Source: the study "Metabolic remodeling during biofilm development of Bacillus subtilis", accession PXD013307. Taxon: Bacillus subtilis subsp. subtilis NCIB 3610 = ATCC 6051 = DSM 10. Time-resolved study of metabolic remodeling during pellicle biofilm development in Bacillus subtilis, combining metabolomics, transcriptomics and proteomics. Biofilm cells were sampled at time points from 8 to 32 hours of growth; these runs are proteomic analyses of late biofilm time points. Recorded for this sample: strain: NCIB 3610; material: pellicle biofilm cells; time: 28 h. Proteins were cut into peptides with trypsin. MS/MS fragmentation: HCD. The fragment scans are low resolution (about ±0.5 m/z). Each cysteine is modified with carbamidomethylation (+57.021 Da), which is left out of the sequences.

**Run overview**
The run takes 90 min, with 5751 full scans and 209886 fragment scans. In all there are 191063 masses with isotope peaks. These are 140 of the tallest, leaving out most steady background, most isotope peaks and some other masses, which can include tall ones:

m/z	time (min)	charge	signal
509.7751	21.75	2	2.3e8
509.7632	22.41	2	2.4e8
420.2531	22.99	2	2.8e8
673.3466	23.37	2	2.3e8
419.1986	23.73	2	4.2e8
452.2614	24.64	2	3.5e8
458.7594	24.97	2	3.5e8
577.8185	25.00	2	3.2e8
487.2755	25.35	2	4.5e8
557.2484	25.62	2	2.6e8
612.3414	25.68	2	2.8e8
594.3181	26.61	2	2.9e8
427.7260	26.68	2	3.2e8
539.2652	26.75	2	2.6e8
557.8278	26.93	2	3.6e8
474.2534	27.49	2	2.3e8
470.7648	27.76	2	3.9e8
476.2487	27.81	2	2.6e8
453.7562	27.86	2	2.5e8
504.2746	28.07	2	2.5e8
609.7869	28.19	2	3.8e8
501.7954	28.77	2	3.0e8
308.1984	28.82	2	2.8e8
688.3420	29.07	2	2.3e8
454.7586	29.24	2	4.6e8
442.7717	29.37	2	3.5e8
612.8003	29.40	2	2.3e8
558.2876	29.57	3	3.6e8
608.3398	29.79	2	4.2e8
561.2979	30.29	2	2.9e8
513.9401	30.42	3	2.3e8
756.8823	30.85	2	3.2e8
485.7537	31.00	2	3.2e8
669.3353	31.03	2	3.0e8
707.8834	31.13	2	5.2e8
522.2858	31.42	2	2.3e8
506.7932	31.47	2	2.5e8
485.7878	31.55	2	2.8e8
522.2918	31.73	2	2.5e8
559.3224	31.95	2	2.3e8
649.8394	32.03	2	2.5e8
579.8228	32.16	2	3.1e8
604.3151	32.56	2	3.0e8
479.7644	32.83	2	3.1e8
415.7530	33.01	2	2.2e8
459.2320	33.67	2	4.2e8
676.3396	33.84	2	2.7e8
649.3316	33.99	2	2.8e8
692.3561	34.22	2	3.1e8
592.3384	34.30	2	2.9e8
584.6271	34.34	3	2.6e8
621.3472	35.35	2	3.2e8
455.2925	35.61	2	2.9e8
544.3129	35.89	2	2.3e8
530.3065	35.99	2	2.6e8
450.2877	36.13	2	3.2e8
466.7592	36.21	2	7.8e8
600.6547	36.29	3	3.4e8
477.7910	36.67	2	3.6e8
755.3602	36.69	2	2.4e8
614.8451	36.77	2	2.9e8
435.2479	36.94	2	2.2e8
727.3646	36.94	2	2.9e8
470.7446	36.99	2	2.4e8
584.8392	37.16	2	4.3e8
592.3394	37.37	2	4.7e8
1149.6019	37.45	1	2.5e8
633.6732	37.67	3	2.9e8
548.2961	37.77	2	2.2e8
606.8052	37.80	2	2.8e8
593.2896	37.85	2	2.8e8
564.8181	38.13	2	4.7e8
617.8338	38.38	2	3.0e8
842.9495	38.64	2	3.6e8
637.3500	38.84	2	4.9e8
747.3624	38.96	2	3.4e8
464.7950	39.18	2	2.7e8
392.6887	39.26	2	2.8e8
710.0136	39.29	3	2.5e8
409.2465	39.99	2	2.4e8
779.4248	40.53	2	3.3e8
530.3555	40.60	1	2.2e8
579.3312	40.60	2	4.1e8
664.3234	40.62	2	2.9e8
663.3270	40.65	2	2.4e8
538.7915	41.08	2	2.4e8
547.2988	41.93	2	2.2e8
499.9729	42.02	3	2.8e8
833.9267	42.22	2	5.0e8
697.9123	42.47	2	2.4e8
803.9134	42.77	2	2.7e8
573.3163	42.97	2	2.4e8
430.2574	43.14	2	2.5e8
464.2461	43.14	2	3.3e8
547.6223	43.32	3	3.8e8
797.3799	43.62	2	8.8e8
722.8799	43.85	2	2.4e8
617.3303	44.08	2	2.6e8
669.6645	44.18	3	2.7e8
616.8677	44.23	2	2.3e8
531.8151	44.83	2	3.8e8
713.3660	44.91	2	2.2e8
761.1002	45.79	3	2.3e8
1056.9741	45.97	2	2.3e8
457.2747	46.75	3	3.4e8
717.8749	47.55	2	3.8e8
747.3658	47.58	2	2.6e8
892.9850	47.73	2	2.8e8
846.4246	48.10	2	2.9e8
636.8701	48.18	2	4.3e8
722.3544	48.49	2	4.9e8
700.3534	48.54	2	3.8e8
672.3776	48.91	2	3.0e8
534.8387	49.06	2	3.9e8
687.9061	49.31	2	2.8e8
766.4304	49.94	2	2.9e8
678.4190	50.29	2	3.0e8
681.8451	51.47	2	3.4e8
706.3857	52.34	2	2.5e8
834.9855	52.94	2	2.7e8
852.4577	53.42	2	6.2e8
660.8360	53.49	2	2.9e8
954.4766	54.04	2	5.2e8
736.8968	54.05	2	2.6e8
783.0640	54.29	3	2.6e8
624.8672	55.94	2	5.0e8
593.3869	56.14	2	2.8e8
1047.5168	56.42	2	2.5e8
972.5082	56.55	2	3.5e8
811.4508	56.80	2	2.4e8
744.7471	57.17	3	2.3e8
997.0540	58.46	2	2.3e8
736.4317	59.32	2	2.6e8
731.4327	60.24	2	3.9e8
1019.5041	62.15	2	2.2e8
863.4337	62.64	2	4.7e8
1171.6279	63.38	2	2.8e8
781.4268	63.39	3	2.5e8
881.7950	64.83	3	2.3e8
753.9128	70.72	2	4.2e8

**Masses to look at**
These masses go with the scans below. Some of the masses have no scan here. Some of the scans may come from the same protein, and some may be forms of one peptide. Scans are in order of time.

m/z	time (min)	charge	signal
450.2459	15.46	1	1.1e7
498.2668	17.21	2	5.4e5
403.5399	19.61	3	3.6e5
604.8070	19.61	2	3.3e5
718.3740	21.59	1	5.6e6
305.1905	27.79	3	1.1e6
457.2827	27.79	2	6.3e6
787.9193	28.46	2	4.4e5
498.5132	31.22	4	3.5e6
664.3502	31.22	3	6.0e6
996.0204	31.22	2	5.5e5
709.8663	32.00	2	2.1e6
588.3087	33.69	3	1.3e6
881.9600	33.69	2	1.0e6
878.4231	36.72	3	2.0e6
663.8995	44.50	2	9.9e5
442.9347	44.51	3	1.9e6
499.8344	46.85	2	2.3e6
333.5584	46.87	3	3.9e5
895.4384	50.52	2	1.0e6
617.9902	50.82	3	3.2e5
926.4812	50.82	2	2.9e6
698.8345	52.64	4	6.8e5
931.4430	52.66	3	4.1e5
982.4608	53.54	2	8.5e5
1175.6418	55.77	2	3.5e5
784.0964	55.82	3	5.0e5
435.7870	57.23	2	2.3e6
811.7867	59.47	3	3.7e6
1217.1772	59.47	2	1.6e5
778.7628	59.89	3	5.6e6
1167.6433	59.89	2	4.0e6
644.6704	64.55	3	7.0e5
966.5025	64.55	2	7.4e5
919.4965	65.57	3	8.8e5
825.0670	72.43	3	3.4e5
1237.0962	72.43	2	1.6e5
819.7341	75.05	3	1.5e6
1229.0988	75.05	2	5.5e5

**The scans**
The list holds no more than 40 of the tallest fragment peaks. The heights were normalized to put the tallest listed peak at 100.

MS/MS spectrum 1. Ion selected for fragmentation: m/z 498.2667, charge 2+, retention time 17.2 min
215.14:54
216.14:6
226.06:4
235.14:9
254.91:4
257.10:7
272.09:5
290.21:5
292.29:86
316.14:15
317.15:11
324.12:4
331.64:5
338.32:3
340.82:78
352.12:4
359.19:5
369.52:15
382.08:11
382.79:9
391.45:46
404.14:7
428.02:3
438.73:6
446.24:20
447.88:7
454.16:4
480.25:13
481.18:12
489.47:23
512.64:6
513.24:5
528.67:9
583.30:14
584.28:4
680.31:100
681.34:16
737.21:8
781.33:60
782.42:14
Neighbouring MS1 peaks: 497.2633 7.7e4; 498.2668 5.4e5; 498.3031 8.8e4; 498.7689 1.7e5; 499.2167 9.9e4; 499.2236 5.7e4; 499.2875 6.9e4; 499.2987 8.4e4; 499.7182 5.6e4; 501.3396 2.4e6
Assignment: TITPHEAAR [99%]
From: Type II methyltransferase M1.BsuMI (ydiO, O34939)
Assignments: 215.14 = b2 | 292.29 = y5^2 | 316.14 = b3 | 317.15 = y3 | 340.82 = y6^2 | 391.45 = y7^2 | 446.24 = y4 | 447.88 = y8^2 | 489.47 = prec-H2O^2 | 583.30 = y5 | 584.28 = y5 M+1 | 680.31 = y6 | 681.34 = y6 M+1 | 781.33 = y7 | 782.42 = y7 M+1

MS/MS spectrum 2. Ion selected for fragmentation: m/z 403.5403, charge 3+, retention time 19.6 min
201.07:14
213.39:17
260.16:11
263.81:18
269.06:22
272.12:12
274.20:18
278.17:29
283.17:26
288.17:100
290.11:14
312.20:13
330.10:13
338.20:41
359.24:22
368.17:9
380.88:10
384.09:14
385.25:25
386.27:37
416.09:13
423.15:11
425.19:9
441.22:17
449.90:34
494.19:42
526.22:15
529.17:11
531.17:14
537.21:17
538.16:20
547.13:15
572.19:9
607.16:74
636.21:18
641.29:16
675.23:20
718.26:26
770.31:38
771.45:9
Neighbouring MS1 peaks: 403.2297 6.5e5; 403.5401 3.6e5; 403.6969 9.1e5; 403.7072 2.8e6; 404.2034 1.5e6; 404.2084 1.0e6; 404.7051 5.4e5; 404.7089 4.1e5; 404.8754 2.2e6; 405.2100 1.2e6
Assignment: FYKEDTHIR [99%]
From: LexA repressor (lexA, P31080)
Assignments: 263.81 = y4^2 | 283.17 = a2 | 288.17 = y2 | 425.19 = y3 | 449.90 = y7^2 | 526.22 = y4 | 531.17 = y8^2 | 641.29 = y5 | 770.31 = y6 | 771.45 = y6 M+1

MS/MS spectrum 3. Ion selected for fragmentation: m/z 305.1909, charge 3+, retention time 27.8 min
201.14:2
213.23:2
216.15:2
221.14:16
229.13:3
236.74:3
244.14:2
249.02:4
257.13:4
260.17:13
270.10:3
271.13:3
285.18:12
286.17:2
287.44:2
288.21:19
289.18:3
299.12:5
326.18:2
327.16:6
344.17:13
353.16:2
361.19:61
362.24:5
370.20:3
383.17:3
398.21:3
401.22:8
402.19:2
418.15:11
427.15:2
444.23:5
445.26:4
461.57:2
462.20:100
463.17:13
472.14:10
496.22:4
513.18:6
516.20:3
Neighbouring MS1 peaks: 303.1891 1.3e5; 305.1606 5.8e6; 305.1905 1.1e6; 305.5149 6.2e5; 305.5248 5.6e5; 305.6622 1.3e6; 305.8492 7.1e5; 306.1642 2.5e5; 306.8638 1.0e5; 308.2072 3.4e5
Assignment: RQLDILR [85%] or IRNEIIR [15%]
More than one peptide fits the precursor and some of the fragments.
From: LexA repressor (lexA, P31080)
Assignments, assuming the first: 285.18 = b2 | 288.21 = y2 | 361.19 = b6-H2O^2 | 398.21 = b3 | 401.22 = y3 | 402.19 = y3 M+1 | 513.18 = b4 | 516.20 = y4

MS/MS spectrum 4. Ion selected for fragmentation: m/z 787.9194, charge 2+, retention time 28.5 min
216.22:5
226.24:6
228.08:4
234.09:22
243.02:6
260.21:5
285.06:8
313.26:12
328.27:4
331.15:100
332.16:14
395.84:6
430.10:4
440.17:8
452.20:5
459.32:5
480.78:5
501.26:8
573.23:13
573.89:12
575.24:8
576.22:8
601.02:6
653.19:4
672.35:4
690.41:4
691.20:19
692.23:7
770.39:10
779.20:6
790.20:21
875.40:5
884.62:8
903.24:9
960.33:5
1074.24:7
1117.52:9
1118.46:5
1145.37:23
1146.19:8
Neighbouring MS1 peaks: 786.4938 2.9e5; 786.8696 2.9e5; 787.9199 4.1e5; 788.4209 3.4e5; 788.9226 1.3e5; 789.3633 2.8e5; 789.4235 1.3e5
Assignment: RQYQDVIGNAVPSK [99%]
From: Type II methyltransferase M1.BsuMI (ydiO, O34939)
Assignments: 234.09 = y2 | 285.06 = b2 | 313.26 = y3-H2O | 331.15 = y3 | 501.26 = y5 | 573.23 = b10^2 | 672.35 = y7 | 691.20 = b5 | 692.23 = b5 M+1 | 790.20 = b6 | 875.40 = a7 | 903.24 = b7 | 960.33 = b8 | 1074.24 = b9 | 1117.52 = a10 | 1145.37 = b10 | 1146.19 = b10 M+1

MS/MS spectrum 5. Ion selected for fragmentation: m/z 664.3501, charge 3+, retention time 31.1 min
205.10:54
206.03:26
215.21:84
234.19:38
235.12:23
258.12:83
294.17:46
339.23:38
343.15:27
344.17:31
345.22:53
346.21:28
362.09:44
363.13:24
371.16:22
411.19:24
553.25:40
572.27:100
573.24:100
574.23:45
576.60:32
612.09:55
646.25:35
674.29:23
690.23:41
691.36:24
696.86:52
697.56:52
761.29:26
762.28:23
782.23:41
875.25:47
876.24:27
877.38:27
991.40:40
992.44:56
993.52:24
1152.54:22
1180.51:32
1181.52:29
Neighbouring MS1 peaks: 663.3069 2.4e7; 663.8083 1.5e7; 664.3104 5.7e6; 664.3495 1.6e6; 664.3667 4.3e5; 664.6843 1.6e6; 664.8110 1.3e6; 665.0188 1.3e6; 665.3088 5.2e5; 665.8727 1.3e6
Assignment: EIGEAVGLASSSTVHGHLAR [90%]
From: LexA repressor (lexA, P31080)
Assignments: 215.21 = a2 | 411.19 = b4-H2O | 553.25 = y5 | 576.60 = y11^2 | 612.09 = y12^2 | 690.23 = y6 | 691.36 = y6 M+1 | 696.86 = y14^2 | 782.23 = y16^2 | 875.25 = y18^2

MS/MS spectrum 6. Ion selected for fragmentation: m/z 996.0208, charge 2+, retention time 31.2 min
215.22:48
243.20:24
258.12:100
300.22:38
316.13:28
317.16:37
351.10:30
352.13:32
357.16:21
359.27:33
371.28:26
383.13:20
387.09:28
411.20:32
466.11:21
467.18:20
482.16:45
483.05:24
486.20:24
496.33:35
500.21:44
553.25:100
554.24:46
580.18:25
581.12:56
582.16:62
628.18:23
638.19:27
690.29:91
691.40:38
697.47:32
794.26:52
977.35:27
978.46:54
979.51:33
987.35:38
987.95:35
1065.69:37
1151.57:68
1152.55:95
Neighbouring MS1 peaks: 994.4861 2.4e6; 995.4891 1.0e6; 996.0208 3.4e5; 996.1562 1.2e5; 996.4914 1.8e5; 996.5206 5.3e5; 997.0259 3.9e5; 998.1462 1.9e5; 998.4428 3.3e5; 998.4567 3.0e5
Assignment: EIGEAVGLASSSTVHGHLAR [90%]
From: LexA repressor (lexA, P31080)
Assignments: 215.22 = a2 | 243.20 = b2 | 300.22 = b3 | 359.27 = y3 | 411.20 = b4-H2O | 482.16 = b5-H2O | 496.33 = y4 | 500.21 = b5 | 553.25 = y5 | 554.24 = y5 M+1 | 628.18 = a7 | 638.19 = b7-H2O | 690.29 = y6 | 691.40 = y6 M+1 | 977.35 = y9 | 987.35 = prec-H2O^2 | 987.95 = prec-NH3^2 | 1151.57 = y11

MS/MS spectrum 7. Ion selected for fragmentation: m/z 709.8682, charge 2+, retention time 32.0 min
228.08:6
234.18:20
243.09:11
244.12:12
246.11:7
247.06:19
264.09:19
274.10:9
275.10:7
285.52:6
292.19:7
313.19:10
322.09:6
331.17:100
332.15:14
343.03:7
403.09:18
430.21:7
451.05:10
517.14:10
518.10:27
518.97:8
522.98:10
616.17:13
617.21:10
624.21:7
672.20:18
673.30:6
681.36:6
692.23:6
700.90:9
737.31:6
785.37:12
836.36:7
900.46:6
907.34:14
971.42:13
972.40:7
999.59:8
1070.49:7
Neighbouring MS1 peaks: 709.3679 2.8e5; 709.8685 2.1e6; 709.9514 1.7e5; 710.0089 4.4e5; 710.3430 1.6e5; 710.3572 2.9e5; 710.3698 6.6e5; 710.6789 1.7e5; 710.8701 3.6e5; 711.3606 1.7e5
Against scan 4, this peptide measures about 156.10 Da lighter. Recurring here: scan 4's y2, y3 and y7.
Assignment: QYQDVIGNAVPSK [99%]
From: Type II methyltransferase M1.BsuMI (ydiO, O34939)
Assignments: 234.18 = y2 | 264.09 = a2 | 274.10 = b2-H2O | 292.19 = b2 | 313.19 = y3-H2O | 331.17 = y3 | 403.09 = b3-NH3 | 430.21 = y4 | 517.14 = b4-H2O | 518.10 = b4-NH3 | 518.97 = b4-NH3 M+1 | 616.17 = b5-H2O | 672.20 = y7 | 673.30 = y7 M+1 | 700.90 = prec-H2O^2 | 785.37 = y8 | 900.46 = b8-H2O | 971.42 = b9-H2O | 999.59 = y10 | 1070.49 = b10-H2O

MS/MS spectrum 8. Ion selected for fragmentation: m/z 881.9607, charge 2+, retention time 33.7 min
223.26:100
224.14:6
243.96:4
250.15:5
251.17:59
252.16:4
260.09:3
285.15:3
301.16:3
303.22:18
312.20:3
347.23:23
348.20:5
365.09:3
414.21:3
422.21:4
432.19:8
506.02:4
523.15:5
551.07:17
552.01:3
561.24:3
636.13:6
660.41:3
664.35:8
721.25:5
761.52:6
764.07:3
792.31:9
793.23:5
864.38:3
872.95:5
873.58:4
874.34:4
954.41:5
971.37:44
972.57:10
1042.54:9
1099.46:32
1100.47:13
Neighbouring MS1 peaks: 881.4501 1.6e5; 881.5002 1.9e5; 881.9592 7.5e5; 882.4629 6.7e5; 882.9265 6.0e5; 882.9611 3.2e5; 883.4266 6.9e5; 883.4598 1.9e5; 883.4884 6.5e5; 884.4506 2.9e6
Assignment: HINGELGAPLTVEEQR [99%]
From: Type II methyltransferase M1.BsuMI (ydiO, O34939)
Assignments: 223.26 = a2 | 251.17 = b2 | 285.15 = y2-H2O | 303.22 = y2 | 347.23 = b3-H2O | 365.09 = b3 | 414.21 = y3-H2O | 422.21 = b4 | 432.19 = y3 | 523.15 = a5 | 551.07 = b5 | 552.01 = b5 M+1 | 561.24 = y4 | 660.41 = y5 | 664.35 = b6 | 721.25 = b7 | 761.52 = y6 | 792.31 = b8 | 793.23 = b8 M+1 | 872.95 = prec-H2O^2 | 954.41 = y8-NH3 | 971.37 = y8 | 1042.54 = y9 | 1099.46 = y10 | 1100.47 = y10 M+1

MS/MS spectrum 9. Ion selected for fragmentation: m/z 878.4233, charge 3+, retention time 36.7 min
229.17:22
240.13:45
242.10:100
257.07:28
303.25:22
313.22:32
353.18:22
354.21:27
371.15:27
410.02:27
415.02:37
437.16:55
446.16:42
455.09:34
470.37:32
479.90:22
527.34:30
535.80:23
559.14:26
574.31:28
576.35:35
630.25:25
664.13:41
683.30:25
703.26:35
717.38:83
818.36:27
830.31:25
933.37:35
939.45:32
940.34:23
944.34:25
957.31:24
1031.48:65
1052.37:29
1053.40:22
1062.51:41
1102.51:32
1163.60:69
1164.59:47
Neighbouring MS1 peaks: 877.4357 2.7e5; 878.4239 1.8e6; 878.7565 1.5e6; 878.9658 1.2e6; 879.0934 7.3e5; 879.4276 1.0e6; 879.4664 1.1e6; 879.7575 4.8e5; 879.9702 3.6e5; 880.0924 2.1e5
Assignment: QQNTANNGEIVVAMTEDDEATVKR [90%]
From: LexA repressor (lexA, P31080)
Assignments: 229.17 = a2 | 257.07 = b2 | 303.25 = y2 | 353.18 = b3-H2O | 371.15 = b3 | 410.02 = y7^2 | 535.80 = b10^2 | 574.31 = y5 | 683.30 = y12^2 | 703.26 = y6 | 818.36 = y7 | 933.37 = y8 | 957.31 = b9 | 1052.37 = b10-H2O | 1062.51 = y9 | 1163.60 = y10 | 1164.59 = y10 M+1

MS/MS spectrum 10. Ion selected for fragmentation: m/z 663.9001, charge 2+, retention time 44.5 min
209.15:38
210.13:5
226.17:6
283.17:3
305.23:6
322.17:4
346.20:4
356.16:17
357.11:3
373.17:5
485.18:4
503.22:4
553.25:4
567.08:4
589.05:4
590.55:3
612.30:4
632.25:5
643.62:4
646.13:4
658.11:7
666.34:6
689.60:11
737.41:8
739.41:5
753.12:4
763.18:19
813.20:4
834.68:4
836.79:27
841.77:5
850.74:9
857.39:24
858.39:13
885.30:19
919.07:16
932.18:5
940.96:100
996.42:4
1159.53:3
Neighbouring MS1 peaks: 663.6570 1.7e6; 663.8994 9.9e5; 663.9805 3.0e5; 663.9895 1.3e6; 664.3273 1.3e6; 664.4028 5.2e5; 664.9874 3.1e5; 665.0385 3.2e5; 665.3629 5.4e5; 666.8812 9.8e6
Assignment: LSYLLALHQLR [90%]
From: Type II methyltransferase M1.BsuMI (ydiO, O34939)
Assignments: 346.20 = b3-H2O | 553.25 = y4 | 666.34 = y5 | 737.41 = y6 | 850.74 = y7

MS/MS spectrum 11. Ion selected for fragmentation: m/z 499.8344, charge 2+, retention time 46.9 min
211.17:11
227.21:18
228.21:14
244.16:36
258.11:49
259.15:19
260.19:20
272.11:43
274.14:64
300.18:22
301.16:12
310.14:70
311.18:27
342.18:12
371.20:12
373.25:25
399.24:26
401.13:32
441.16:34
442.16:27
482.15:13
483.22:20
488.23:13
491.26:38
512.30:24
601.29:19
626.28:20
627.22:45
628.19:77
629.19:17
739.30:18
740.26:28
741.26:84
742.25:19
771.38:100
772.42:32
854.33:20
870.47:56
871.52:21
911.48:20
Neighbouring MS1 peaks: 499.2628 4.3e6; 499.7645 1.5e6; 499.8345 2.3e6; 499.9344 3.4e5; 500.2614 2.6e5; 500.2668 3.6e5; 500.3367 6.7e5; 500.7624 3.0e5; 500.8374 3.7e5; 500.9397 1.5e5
Assignment: KVGILDLLK [99%]
From: Uncharacterized protein YrhD (yrhD, O05396)
Assignments: 211.17 = b2-NH3 | 260.19 = y2 | 373.25 = y3 | 488.23 = y4 | 601.29 = y5 | 626.28 = b6 | 739.30 = b7 | 771.38 = y7 | 772.42 = y7 M+1 | 870.47 = y8 | 871.52 = y8 M+1

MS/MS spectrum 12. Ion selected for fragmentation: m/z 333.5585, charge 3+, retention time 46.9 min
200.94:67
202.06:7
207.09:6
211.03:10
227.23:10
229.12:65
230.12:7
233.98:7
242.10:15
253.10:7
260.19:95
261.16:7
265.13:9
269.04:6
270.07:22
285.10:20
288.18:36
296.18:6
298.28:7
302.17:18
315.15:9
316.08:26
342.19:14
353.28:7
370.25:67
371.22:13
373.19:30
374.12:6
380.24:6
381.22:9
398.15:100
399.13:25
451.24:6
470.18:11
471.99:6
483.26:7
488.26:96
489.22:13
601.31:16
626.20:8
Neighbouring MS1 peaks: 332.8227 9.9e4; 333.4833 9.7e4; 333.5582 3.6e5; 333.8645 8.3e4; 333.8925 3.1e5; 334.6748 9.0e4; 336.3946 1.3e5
Same neutral mass as scan 11, in a different charge state and at about the same time. Recurring here: scan 11's b6, y2, y3, y4 and y5.
Assignment: KVGILDLLK [98%]
From: Uncharacterized protein YrhD (yrhD, O05396)
Assignments: 211.03 = b2-NH3 | 242.10 = y2-H2O | 260.19 = y2 | 285.10 = b3 | 370.25 = b7^2 | 373.19 = y3 | 374.12 = y3 M+1 | 380.24 = b4-H2O | 398.15 = b4 | 399.13 = b4 M+1 | 470.18 = y4-H2O | 488.26 = y4 | 489.22 = y4 M+1 | 601.31 = y5 | 626.20 = b6

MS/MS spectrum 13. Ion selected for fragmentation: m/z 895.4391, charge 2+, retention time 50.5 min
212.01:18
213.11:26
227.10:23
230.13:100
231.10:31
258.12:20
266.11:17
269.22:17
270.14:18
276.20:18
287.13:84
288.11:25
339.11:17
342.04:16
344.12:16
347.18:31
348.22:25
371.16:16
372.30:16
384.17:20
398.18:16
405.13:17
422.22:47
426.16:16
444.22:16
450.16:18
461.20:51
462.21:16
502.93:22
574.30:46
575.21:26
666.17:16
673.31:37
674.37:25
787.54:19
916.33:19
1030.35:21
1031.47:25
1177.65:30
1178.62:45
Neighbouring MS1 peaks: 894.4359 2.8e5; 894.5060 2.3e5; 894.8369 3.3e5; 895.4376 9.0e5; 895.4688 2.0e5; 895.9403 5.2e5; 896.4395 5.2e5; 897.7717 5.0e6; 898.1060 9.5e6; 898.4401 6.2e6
Assignment: TQGYYFDEIVLNAEK [99%]
From: Type II methyltransferase M1.BsuMI (ydiO, O34939)
Assignments: 212.01 = b2-H2O | 213.11 = b2-NH3 | 230.13 = b2 | 258.12 = y2-H2O | 269.22 = b3-H2O | 270.14 = b3-NH3 | 276.20 = y2 | 287.13 = b3 | 347.18 = y3 | 422.22 = a4 | 444.22 = y4-NH3 | 450.16 = b4 | 461.20 = y4 | 462.21 = y4 M+1 | 574.30 = y5 | 673.31 = y6 | 1177.65 = y10

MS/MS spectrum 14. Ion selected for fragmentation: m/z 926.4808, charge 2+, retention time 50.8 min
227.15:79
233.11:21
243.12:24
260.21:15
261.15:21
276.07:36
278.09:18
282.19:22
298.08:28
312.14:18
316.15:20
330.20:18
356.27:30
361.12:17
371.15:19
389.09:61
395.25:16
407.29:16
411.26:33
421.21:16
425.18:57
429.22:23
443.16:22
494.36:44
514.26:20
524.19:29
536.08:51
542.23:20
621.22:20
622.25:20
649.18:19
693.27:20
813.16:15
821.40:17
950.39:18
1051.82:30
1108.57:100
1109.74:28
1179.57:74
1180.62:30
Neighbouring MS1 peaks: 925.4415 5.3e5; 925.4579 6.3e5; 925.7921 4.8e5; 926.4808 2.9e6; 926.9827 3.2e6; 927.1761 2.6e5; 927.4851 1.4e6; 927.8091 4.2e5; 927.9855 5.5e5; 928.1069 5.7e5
Assignment: LLESVMAGTEQAQSFLK [99%]
From: Uncharacterized protein YrhD (yrhD, O05396)
Assignments: 227.15 = b2 | 243.12 = y2-NH3 | 260.21 = y2 | 356.27 = b3 | 407.29 = y3 | 425.18 = b4-H2O | 443.16 = b4 | 494.36 = y4 | 514.26 = a5 | 524.19 = b5-H2O | 542.23 = b5 | 693.27 = y6 | 821.40 = y7 | 950.39 = y8 | 1051.82 = y9 | 1108.57 = y10 | 1109.74 = y10 M+1 | 1179.57 = y11 | 1180.62 = y11 M+1

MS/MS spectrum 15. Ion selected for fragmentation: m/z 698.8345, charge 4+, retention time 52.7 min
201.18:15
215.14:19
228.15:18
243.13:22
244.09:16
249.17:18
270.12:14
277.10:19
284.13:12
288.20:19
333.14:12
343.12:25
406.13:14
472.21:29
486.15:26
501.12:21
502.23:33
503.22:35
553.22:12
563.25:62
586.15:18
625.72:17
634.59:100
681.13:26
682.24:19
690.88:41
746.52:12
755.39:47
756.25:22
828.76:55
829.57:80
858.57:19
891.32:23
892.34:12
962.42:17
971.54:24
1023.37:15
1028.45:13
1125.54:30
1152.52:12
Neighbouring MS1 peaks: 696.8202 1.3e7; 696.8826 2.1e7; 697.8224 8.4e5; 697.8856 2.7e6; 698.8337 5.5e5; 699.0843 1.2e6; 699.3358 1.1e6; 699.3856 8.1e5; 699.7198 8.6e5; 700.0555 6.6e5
Assignment: IEYLFENNLFELPNSERPDCHR [90%]
From: Type II methyltransferase M1.BsuMI (ydiO, O34939)
Assignments: 215.14 = a2 | 243.13 = b2 | 406.13 = b3 | 472.21 = y3 | 501.12 = b4-H2O | 553.22 = y13^3 | 634.59 = y10^2 | 690.88 = y11^2 | 746.52 = y12-H2O^2 | 755.39 = y12^2 | 828.76 = y13^2 | 891.32 = b7-H2O | 892.34 = b7-H2O M+1 | 1023.37 = b8

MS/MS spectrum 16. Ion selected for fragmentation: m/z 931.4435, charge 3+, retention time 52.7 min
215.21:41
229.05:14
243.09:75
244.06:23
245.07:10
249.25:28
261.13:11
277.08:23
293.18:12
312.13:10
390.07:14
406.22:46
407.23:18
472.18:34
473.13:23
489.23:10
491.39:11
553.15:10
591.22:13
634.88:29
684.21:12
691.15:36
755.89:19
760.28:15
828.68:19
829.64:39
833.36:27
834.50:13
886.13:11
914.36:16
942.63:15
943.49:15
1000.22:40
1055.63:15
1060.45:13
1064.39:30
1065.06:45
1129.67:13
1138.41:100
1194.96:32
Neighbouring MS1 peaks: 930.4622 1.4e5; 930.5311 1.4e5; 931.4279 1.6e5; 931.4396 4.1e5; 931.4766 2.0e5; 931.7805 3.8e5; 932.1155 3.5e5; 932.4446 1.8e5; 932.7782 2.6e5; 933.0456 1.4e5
The same neutral mass as scan 15, in a different charge state and at about the same time. The peaks in common include scan 15's b2, b3, y3, y11^2, y13^2 and y13^3.
Assignment: IEYLFENNLFELPNSERPDCHR [90%]
From: Type II methyltransferase M1.BsuMI (ydiO, O34939)
Assignments: 215.21 = a2 | 243.09 = b2 | 312.13 = y2 | 406.22 = b3 | 407.23 = b3 M+1 | 472.18 = y3 | 553.15 = y13^3 | 684.21 = y5 | 691.15 = y11^2 | 828.68 = y13^2 | 942.63 = y15^2 | 1064.39 = y17^2

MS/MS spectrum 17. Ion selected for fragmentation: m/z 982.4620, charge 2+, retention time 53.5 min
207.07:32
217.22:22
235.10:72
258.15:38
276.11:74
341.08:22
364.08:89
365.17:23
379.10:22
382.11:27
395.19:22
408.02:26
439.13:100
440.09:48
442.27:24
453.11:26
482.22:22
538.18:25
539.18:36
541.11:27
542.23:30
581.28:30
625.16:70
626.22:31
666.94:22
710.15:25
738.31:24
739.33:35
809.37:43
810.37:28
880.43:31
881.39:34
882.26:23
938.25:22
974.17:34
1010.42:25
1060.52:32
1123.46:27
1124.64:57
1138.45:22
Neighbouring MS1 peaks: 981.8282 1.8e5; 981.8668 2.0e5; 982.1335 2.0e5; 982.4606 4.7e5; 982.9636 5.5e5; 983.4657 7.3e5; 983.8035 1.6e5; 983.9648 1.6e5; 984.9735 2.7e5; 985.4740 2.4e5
Assignment: FSFACDLNEAALSVYEK [99%]
From: Type II methyltransferase M1.BsuMI (ydiO, O34939)
Assignments: 207.07 = a2 | 235.10 = b2 | 276.11 = y2 | 364.08 = b3-H2O | 365.17 = b3-H2O M+1 | 382.11 = b3 | 439.13 = y3 | 453.11 = b4 | 538.18 = y4 | 625.16 = y5 | 626.22 = y5 M+1 | 710.15 = b6-H2O | 738.31 = y6 | 809.37 = y7 | 810.37 = y7 M+1 | 880.43 = y8 | 938.25 = b8-NH3 | 1123.46 = y10 | 1138.45 = b10-NH3

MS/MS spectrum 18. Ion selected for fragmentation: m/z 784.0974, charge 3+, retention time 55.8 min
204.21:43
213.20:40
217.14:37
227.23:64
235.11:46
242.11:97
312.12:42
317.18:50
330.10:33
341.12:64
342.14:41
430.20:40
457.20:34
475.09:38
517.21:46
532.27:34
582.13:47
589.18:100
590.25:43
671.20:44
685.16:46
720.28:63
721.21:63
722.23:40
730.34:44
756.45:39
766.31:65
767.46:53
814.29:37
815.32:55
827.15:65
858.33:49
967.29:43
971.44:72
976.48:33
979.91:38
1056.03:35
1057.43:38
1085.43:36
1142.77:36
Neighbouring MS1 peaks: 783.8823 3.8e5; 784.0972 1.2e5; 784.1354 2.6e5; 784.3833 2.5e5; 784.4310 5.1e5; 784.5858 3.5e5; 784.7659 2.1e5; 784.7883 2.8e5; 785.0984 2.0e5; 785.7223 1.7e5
Assignment: LQPENPTM[Oxidation]EPIILQNVSILGK [99%]
From: LexA repressor (lexA, P31080)
Assignments: 204.21 = y2 | 242.11 = b2 | 317.18 = y3 | 430.20 = y4 | 517.21 = y5 | 582.13 = b5 | 730.34 = y7 | 858.33 = y8 | 971.44 = y9

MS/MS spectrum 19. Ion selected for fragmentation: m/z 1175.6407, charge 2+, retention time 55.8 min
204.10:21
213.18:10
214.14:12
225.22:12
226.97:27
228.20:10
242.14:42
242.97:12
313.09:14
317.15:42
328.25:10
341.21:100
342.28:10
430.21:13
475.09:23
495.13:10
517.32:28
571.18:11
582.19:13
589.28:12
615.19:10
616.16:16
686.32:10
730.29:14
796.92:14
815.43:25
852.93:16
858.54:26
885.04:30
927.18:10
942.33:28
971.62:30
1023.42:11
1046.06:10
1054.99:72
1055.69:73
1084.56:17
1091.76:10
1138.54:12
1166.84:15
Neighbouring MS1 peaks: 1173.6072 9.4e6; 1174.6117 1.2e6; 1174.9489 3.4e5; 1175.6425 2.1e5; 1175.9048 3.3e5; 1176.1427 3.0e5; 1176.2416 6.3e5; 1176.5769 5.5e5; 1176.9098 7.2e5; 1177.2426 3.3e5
The same neutral mass as scan 18, at another charge and at about the same time. Shared peaks include scan 18's b5, y2, y3, y4, y5, y7, y8 and y9.
Assignment: LQPENPTM[Oxidation]EPIILQNVSILGK [99%]
From: LexA repressor (lexA, P31080)
Assignments: 204.10 = y2 | 214.14 = a2 | 242.14 = b2 | 317.15 = y3 | 430.21 = y4 | 517.32 = y5 | 582.19 = b5 | 730.29 = y7 | 858.54 = y8 | 885.04 = y16^2 | 971.62 = y9 | 1054.99 = y19^2 | 1084.56 = y10 | 1166.84 = prec-H2O^2

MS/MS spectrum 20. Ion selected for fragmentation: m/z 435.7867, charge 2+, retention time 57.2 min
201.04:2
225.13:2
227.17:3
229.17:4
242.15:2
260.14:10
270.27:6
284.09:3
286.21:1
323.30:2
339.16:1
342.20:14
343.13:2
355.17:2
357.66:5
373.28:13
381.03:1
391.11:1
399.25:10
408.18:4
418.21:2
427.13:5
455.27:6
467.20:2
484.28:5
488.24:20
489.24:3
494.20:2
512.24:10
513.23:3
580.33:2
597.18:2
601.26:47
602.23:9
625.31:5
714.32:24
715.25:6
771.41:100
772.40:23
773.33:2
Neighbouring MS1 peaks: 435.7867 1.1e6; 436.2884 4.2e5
Against scan 12, the neutral mass is about 128.09 Da lighter. The peaks in common include that scan's y2, y3, y4 and y5. Moved by the same mass: that scan's b4 to 270.27 (b3 here).
Assignment: VGILDLLK [99%]
From: Uncharacterized protein YrhD (yrhD, O05396)
Assignments: 260.14 = y2 | 270.27 = b3 | 357.66 = y6^2 | 373.28 = y3 | 488.24 = y4 | 489.24 = y4 M+1 | 601.26 = y5 | 602.23 = y5 M+1 | 714.32 = y6 | 715.25 = y6 M+1 | 771.41 = y7 | 772.40 = y7 M+1

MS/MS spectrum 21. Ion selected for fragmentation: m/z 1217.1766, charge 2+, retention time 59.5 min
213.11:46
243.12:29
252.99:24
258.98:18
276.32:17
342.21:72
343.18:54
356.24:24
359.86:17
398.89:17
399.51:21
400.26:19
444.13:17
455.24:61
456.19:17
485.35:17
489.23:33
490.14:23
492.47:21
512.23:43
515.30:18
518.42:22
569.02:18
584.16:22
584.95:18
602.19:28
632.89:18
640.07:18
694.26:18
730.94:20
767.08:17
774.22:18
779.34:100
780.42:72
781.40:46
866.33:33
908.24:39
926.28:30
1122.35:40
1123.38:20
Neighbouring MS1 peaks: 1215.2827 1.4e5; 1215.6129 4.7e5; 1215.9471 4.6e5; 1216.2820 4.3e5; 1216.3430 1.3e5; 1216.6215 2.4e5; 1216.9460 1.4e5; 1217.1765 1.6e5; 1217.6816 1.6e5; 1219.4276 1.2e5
Assignment: VIELFQPSSVLVENVPGIIHDK [90%]
From: Type II methyltransferase M1.BsuMI (ydiO, O34939)
Assignments: 213.11 = b2 | 342.21 = b3 | 455.24 = b4 | 456.19 = b4 M+1 | 512.23 = y4 | 584.16 = b5-H2O | 602.19 = b5 | 779.34 = y7

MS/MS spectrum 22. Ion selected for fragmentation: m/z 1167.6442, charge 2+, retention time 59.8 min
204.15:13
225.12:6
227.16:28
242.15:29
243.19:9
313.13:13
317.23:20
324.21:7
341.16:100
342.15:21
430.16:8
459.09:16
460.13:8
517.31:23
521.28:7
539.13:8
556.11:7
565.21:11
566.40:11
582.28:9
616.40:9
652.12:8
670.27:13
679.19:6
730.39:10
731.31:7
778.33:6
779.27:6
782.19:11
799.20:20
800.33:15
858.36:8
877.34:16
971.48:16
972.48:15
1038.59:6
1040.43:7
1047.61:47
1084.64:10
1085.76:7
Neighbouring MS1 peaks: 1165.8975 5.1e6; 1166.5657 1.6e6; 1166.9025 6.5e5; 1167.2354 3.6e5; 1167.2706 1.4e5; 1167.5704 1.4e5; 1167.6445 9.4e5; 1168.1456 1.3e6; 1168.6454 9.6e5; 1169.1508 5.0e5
Compared with scan 19, this peptide measures about 15.99 Da lighter. Recurring here: scan 19's y2, y3, y4, y5, y7, y8, y9 and y10.
Assignment: LQPENPTMEPIILQNVSILGK [99%]
From: LexA repressor (lexA, P31080)
Assignments: 204.15 = y2 | 225.12 = b2-NH3 | 242.15 = b2 | 317.23 = y3 | 430.16 = y4 | 517.31 = y5 | 565.21 = b5-NH3 | 582.28 = b5 | 616.40 = y6 | 679.19 = b6 | 730.39 = y7 | 858.36 = y8 | 971.48 = y9 | 1040.43 = b9 | 1084.64 = y10 | 1085.76 = y10 M+1

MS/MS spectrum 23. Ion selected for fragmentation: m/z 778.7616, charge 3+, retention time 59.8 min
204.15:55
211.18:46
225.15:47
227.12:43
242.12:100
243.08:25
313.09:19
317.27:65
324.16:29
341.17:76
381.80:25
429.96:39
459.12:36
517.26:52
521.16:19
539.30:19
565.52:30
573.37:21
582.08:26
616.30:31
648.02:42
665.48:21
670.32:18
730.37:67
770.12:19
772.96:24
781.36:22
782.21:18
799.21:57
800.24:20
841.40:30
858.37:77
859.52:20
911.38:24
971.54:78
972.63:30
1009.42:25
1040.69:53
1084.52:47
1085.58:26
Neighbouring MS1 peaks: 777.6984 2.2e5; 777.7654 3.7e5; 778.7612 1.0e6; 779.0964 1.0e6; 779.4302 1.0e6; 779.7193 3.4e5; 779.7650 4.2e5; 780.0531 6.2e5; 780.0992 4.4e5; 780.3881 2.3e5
Same neutral mass as scan 22, in a different charge state and at about the same time. The peaks in common include that scan's y2, y3, y5, y6, y7, y8, y9 and y10.
Assignment: LQPENPTMEPIILQNVSILGK [99%]
From: LexA repressor (lexA, P31080)
Assignments: 204.15 = y2 | 242.12 = b2 | 317.27 = y3 | 429.96 = y8^2 or y4 | 517.26 = y5 | 582.08 = b5 | 616.30 = y6 | 648.02 = y12^2 | 730.37 = y7 | 772.96 = prec-H2O^3 | 858.37 = y8 | 859.52 = y8 M+1 | 911.38 = b8 | 971.54 = y9 | 972.63 = y9 M+1 | 1009.42 = b18^2 | 1084.52 = y10 | 1085.58 = y10 M+1

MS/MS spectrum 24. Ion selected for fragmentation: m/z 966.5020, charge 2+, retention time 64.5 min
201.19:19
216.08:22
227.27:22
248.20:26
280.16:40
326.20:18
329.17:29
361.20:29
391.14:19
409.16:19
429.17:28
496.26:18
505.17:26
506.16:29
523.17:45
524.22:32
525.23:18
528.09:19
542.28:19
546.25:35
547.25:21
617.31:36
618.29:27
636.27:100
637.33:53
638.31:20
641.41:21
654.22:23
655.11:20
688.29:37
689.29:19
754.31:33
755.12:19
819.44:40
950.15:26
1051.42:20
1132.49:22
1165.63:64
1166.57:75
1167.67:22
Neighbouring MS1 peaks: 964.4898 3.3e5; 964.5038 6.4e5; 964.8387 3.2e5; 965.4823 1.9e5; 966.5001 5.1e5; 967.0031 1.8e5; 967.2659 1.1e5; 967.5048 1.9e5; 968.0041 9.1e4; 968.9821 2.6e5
Assignment: EPVTNLINTMMAAGGALTK [99%]
From: Uncharacterized protein YrhD (yrhD, O05396)
Assignments: 227.27 = b2 | 248.20 = y2 | 326.20 = b3 | 361.20 = y3 | 409.16 = b4-H2O | 523.17 = b5-H2O | 546.25 = y6 | 617.31 = y7 | 636.27 = b6-H2O | 637.33 = b6-H2O M+1 | 654.22 = b6 | 688.29 = y8 | 689.29 = y8 M+1 | 819.44 = y9 | 1051.42 = y11 | 1165.63 = y12

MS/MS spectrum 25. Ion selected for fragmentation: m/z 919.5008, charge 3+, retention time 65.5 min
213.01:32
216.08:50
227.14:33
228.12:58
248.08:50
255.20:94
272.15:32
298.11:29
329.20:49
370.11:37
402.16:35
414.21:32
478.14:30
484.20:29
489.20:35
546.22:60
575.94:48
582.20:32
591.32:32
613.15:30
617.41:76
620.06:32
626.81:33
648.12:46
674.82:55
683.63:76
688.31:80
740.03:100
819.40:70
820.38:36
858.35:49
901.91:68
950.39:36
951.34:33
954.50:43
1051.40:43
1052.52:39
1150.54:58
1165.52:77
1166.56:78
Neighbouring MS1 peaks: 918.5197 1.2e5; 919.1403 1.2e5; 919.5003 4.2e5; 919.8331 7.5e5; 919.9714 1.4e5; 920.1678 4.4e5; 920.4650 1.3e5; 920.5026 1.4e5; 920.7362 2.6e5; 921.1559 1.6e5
Against scan 24, this peptide measures about 824.49 Da heavier. Shared peaks include scan 24's y2, y6, y7, y8, y9, y11 and y12. Moved by the same mass: that scan's b3 to 1150.54 (b11 here).
Assignment: IALGQVSREPVTNLINTMMAAGGALTK [99%]
From: Uncharacterized protein YrhD (yrhD, O05396)
Assignments: 248.08 = y2 | 298.11 = b3 | 478.14 = b9^2 | 489.20 = y5 | 546.22 = y6 | 575.94 = b11^2 | 582.20 = b6 | 617.41 = y7 | 683.63 = b13^2 | 688.31 = y8 | 740.03 = b14^2 | 819.40 = y9 | 820.38 = y9 M+1 | 858.35 = y25^3 | 901.91 = y18^2 | 950.39 = y10 | 954.50 = b9 | 1051.40 = y11 | 1150.54 = b11 | 1165.52 = y12

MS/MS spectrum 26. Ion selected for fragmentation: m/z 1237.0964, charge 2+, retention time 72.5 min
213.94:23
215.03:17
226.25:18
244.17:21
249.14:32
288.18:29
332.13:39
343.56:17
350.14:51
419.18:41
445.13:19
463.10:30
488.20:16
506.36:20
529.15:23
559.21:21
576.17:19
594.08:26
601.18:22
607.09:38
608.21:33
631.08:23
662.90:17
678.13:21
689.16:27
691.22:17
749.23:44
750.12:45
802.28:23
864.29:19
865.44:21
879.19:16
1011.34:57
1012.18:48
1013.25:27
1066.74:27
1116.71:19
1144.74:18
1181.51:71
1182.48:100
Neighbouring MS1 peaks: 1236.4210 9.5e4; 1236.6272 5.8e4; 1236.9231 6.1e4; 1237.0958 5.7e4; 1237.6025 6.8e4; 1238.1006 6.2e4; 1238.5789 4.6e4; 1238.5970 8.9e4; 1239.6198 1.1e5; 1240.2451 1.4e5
Assignment: TM[Oxidation]TLMNELNDLGIFDAATSMLR [99%]
From: Uncharacterized protein YrhD (yrhD, O05396)
Assignments: 249.14 = b2 | 288.18 = y2 | 332.13 = b3-H2O | 350.14 = b3 | 419.18 = y3 | 445.13 = b4-H2O | 463.10 = b4 | 488.20 = y4-H2O | 506.36 = y4 | 576.17 = b5-H2O | 594.08 = b5 | 607.09 = y5 | 678.13 = y6 | 691.22 = b6-NH3 | 749.23 = y7 | 864.29 = y8 | 1011.34 = y9 | 1181.51 = y11

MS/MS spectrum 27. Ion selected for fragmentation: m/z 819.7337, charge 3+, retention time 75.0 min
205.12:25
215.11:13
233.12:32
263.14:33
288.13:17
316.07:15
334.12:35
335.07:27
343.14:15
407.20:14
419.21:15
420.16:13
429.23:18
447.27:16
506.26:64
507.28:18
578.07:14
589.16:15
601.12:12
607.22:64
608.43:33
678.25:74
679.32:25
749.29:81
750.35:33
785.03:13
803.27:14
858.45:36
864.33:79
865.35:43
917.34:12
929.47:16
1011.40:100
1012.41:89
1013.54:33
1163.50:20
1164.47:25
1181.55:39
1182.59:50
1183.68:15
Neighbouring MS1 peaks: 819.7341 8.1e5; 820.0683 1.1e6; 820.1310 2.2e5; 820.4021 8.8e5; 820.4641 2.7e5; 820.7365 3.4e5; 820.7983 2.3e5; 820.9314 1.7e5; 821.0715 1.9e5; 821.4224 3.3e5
Against scan 26, this peptide measures about 16.00 Da lighter. Recurring here: that scan's y3, y4, y5, y6, y7, y8, y9 and y11. Moved by the same mass: scan 26's b2 to 233.12, b3 to 334.12, b4 to 447.27, b5 to 578.07.
Assignment: TMTLMNELNDLGIFDAATSMLR [99%]
From: Uncharacterized protein YrhD (yrhD, O05396)
Assignments: 205.12 = a2 | 233.12 = b2 | 288.13 = y2 | 316.07 = b3-H2O | 334.12 = b3 | 419.21 = y3 | 429.23 = b4-H2O | 447.27 = b4 | 506.26 = y4 | 507.28 = y4 M+1 | 578.07 = b5 | 589.16 = y5-H2O | 607.22 = y5 | 678.25 = y6 | 679.32 = y6 M+1 | 749.29 = y7 | 750.35 = y7 M+1 | 803.27 = b7-H2O | 864.33 = y8 | 865.35 = y8 M+1 | 1011.40 = y9 | 1163.50 = b10 or y11-H2O | 1164.47 = y11-NH3 | 1181.55 = y11

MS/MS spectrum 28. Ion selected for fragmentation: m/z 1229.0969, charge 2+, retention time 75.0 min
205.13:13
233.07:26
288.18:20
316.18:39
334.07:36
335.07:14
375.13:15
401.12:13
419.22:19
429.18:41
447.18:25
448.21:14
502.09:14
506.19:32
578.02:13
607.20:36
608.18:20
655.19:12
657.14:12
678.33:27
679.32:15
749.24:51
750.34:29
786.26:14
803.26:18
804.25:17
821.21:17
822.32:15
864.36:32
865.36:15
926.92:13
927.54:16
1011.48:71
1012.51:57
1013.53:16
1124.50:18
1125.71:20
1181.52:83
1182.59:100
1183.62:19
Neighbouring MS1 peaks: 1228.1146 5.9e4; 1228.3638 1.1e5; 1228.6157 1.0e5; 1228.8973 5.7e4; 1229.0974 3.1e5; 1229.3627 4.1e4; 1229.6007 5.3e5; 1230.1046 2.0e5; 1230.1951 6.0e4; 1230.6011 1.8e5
Same neutral mass as scan 27, in a different charge state and at about the same time. Shared peaks include that scan's y3, y4, y5, y6, y7, y8, y9 and y11.
Assignment: TMTLMNELNDLGIFDAATSMLR [99%]
From: Uncharacterized protein YrhD (yrhD, O05396)
Assignments: 205.13 = a2 | 233.07 = b2 | 288.18 = y2 | 316.18 = b3-H2O | 334.07 = b3 | 401.12 = y3-H2O | 419.22 = y3 | 429.18 = b4-H2O | 447.18 = b4 | 506.19 = y4 | 607.20 = y5 | 678.33 = y6 | 679.32 = y6 M+1 | 749.24 = y7 | 750.34 = y7 M+1 | 803.26 = b7-H2O | 821.21 = b7 | 864.36 = y8 | 865.36 = y8 M+1 | 1011.48 = y9 | 1012.51 = y9 M+1 | 1124.50 = y10 | 1181.52 = y11

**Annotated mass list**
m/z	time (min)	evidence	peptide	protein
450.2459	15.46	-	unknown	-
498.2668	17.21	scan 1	TITPHEAAR	ydiO
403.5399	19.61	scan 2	FYKEDTHIR	lexA
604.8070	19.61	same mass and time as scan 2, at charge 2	FYKEDTHIR	lexA
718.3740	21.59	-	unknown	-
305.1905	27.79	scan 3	RQLDILR	lexA
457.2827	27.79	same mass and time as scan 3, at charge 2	RQLDILR	lexA
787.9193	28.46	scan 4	RQYQDVIGNAVPSK	ydiO
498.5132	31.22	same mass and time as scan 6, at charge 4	EIGEAVGLASSSTVHGHLAR	lexA
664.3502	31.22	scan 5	EIGEAVGLASSSTVHGHLAR	lexA
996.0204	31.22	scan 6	EIGEAVGLASSSTVHGHLAR	lexA
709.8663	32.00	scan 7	QYQDVIGNAVPSK	ydiO
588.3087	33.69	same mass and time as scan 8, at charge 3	HINGELGAPLTVEEQR	ydiO
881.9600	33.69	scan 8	HINGELGAPLTVEEQR	ydiO
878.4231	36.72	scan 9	QQNTANNGEIVVAMTEDDEATVKR	lexA
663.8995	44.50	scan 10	LSYLLALHQLR	ydiO
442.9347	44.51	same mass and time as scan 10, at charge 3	LSYLLALHQLR	ydiO
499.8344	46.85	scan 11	KVGILDLLK	yrhD
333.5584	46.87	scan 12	KVGILDLLK	yrhD
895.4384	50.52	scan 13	TQGYYFDEIVLNAEK	ydiO
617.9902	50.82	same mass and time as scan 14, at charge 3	LLESVMAGTEQAQSFLK	yrhD
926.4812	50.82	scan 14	LLESVMAGTEQAQSFLK	yrhD
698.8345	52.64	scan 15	IEYLFENNLFELPNSERPDCHR	ydiO
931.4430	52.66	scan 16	IEYLFENNLFELPNSERPDCHR	ydiO
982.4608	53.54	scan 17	FSFACDLNEAALSVYEK	ydiO
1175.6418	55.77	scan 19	LQPENPTM[Oxidation]EPIILQNVSILGK	lexA
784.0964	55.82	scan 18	LQPENPTM[Oxidation]EPIILQNVSILGK	lexA
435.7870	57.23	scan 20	VGILDLLK	yrhD
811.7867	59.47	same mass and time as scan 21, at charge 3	VIELFQPSSVLVENVPGIIHDK	ydiO
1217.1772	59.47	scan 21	VIELFQPSSVLVENVPGIIHDK	ydiO
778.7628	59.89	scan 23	LQPENPTMEPIILQNVSILGK	lexA
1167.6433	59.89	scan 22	LQPENPTMEPIILQNVSILGK	lexA
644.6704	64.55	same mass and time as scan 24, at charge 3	EPVTNLINTMMAAGGALTK	yrhD
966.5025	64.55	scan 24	EPVTNLINTMMAAGGALTK	yrhD
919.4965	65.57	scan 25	IALGQVSREPVTNLINTMMAAGGALTK	yrhD
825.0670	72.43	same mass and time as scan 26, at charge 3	TM[Oxidation]TLMNELNDLGIFDAATSMLR	yrhD
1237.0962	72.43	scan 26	TM[Oxidation]TLMNELNDLGIFDAATSMLR	yrhD
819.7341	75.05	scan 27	TMTLMNELNDLGIFDAATSMLR	yrhD
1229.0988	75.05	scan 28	TMTLMNELNDLGIFDAATSMLR	yrhD

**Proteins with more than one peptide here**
- Scans 1, 4, 7, 8, 10, 13, 15, 16, 17 and 21: 9 peptides of Type II methyltransferase M1.BsuMI (ydiO, O34939). These scans cover residues 113-129, 144-159, 202-223, 236-250, 316-337, 379-387 and 403-427 of its 427 residues.
- Scans 2, 3, 5, 6, 9, 18, 19, 22 and 23: 5 peptides of LexA repressor (lexA, P31080). These scans cover residues 7-13, 30-49 and 143-196 of its 205 residues.
- Scans 11, 12, 14, 20, 24, 25, 26, 27 and 28: 6 peptides of Uncharacterized protein YrhD (yrhD, O05396). These scans cover residues 40-61, 69-95, 104-120 and 124-132 of its 160 residues.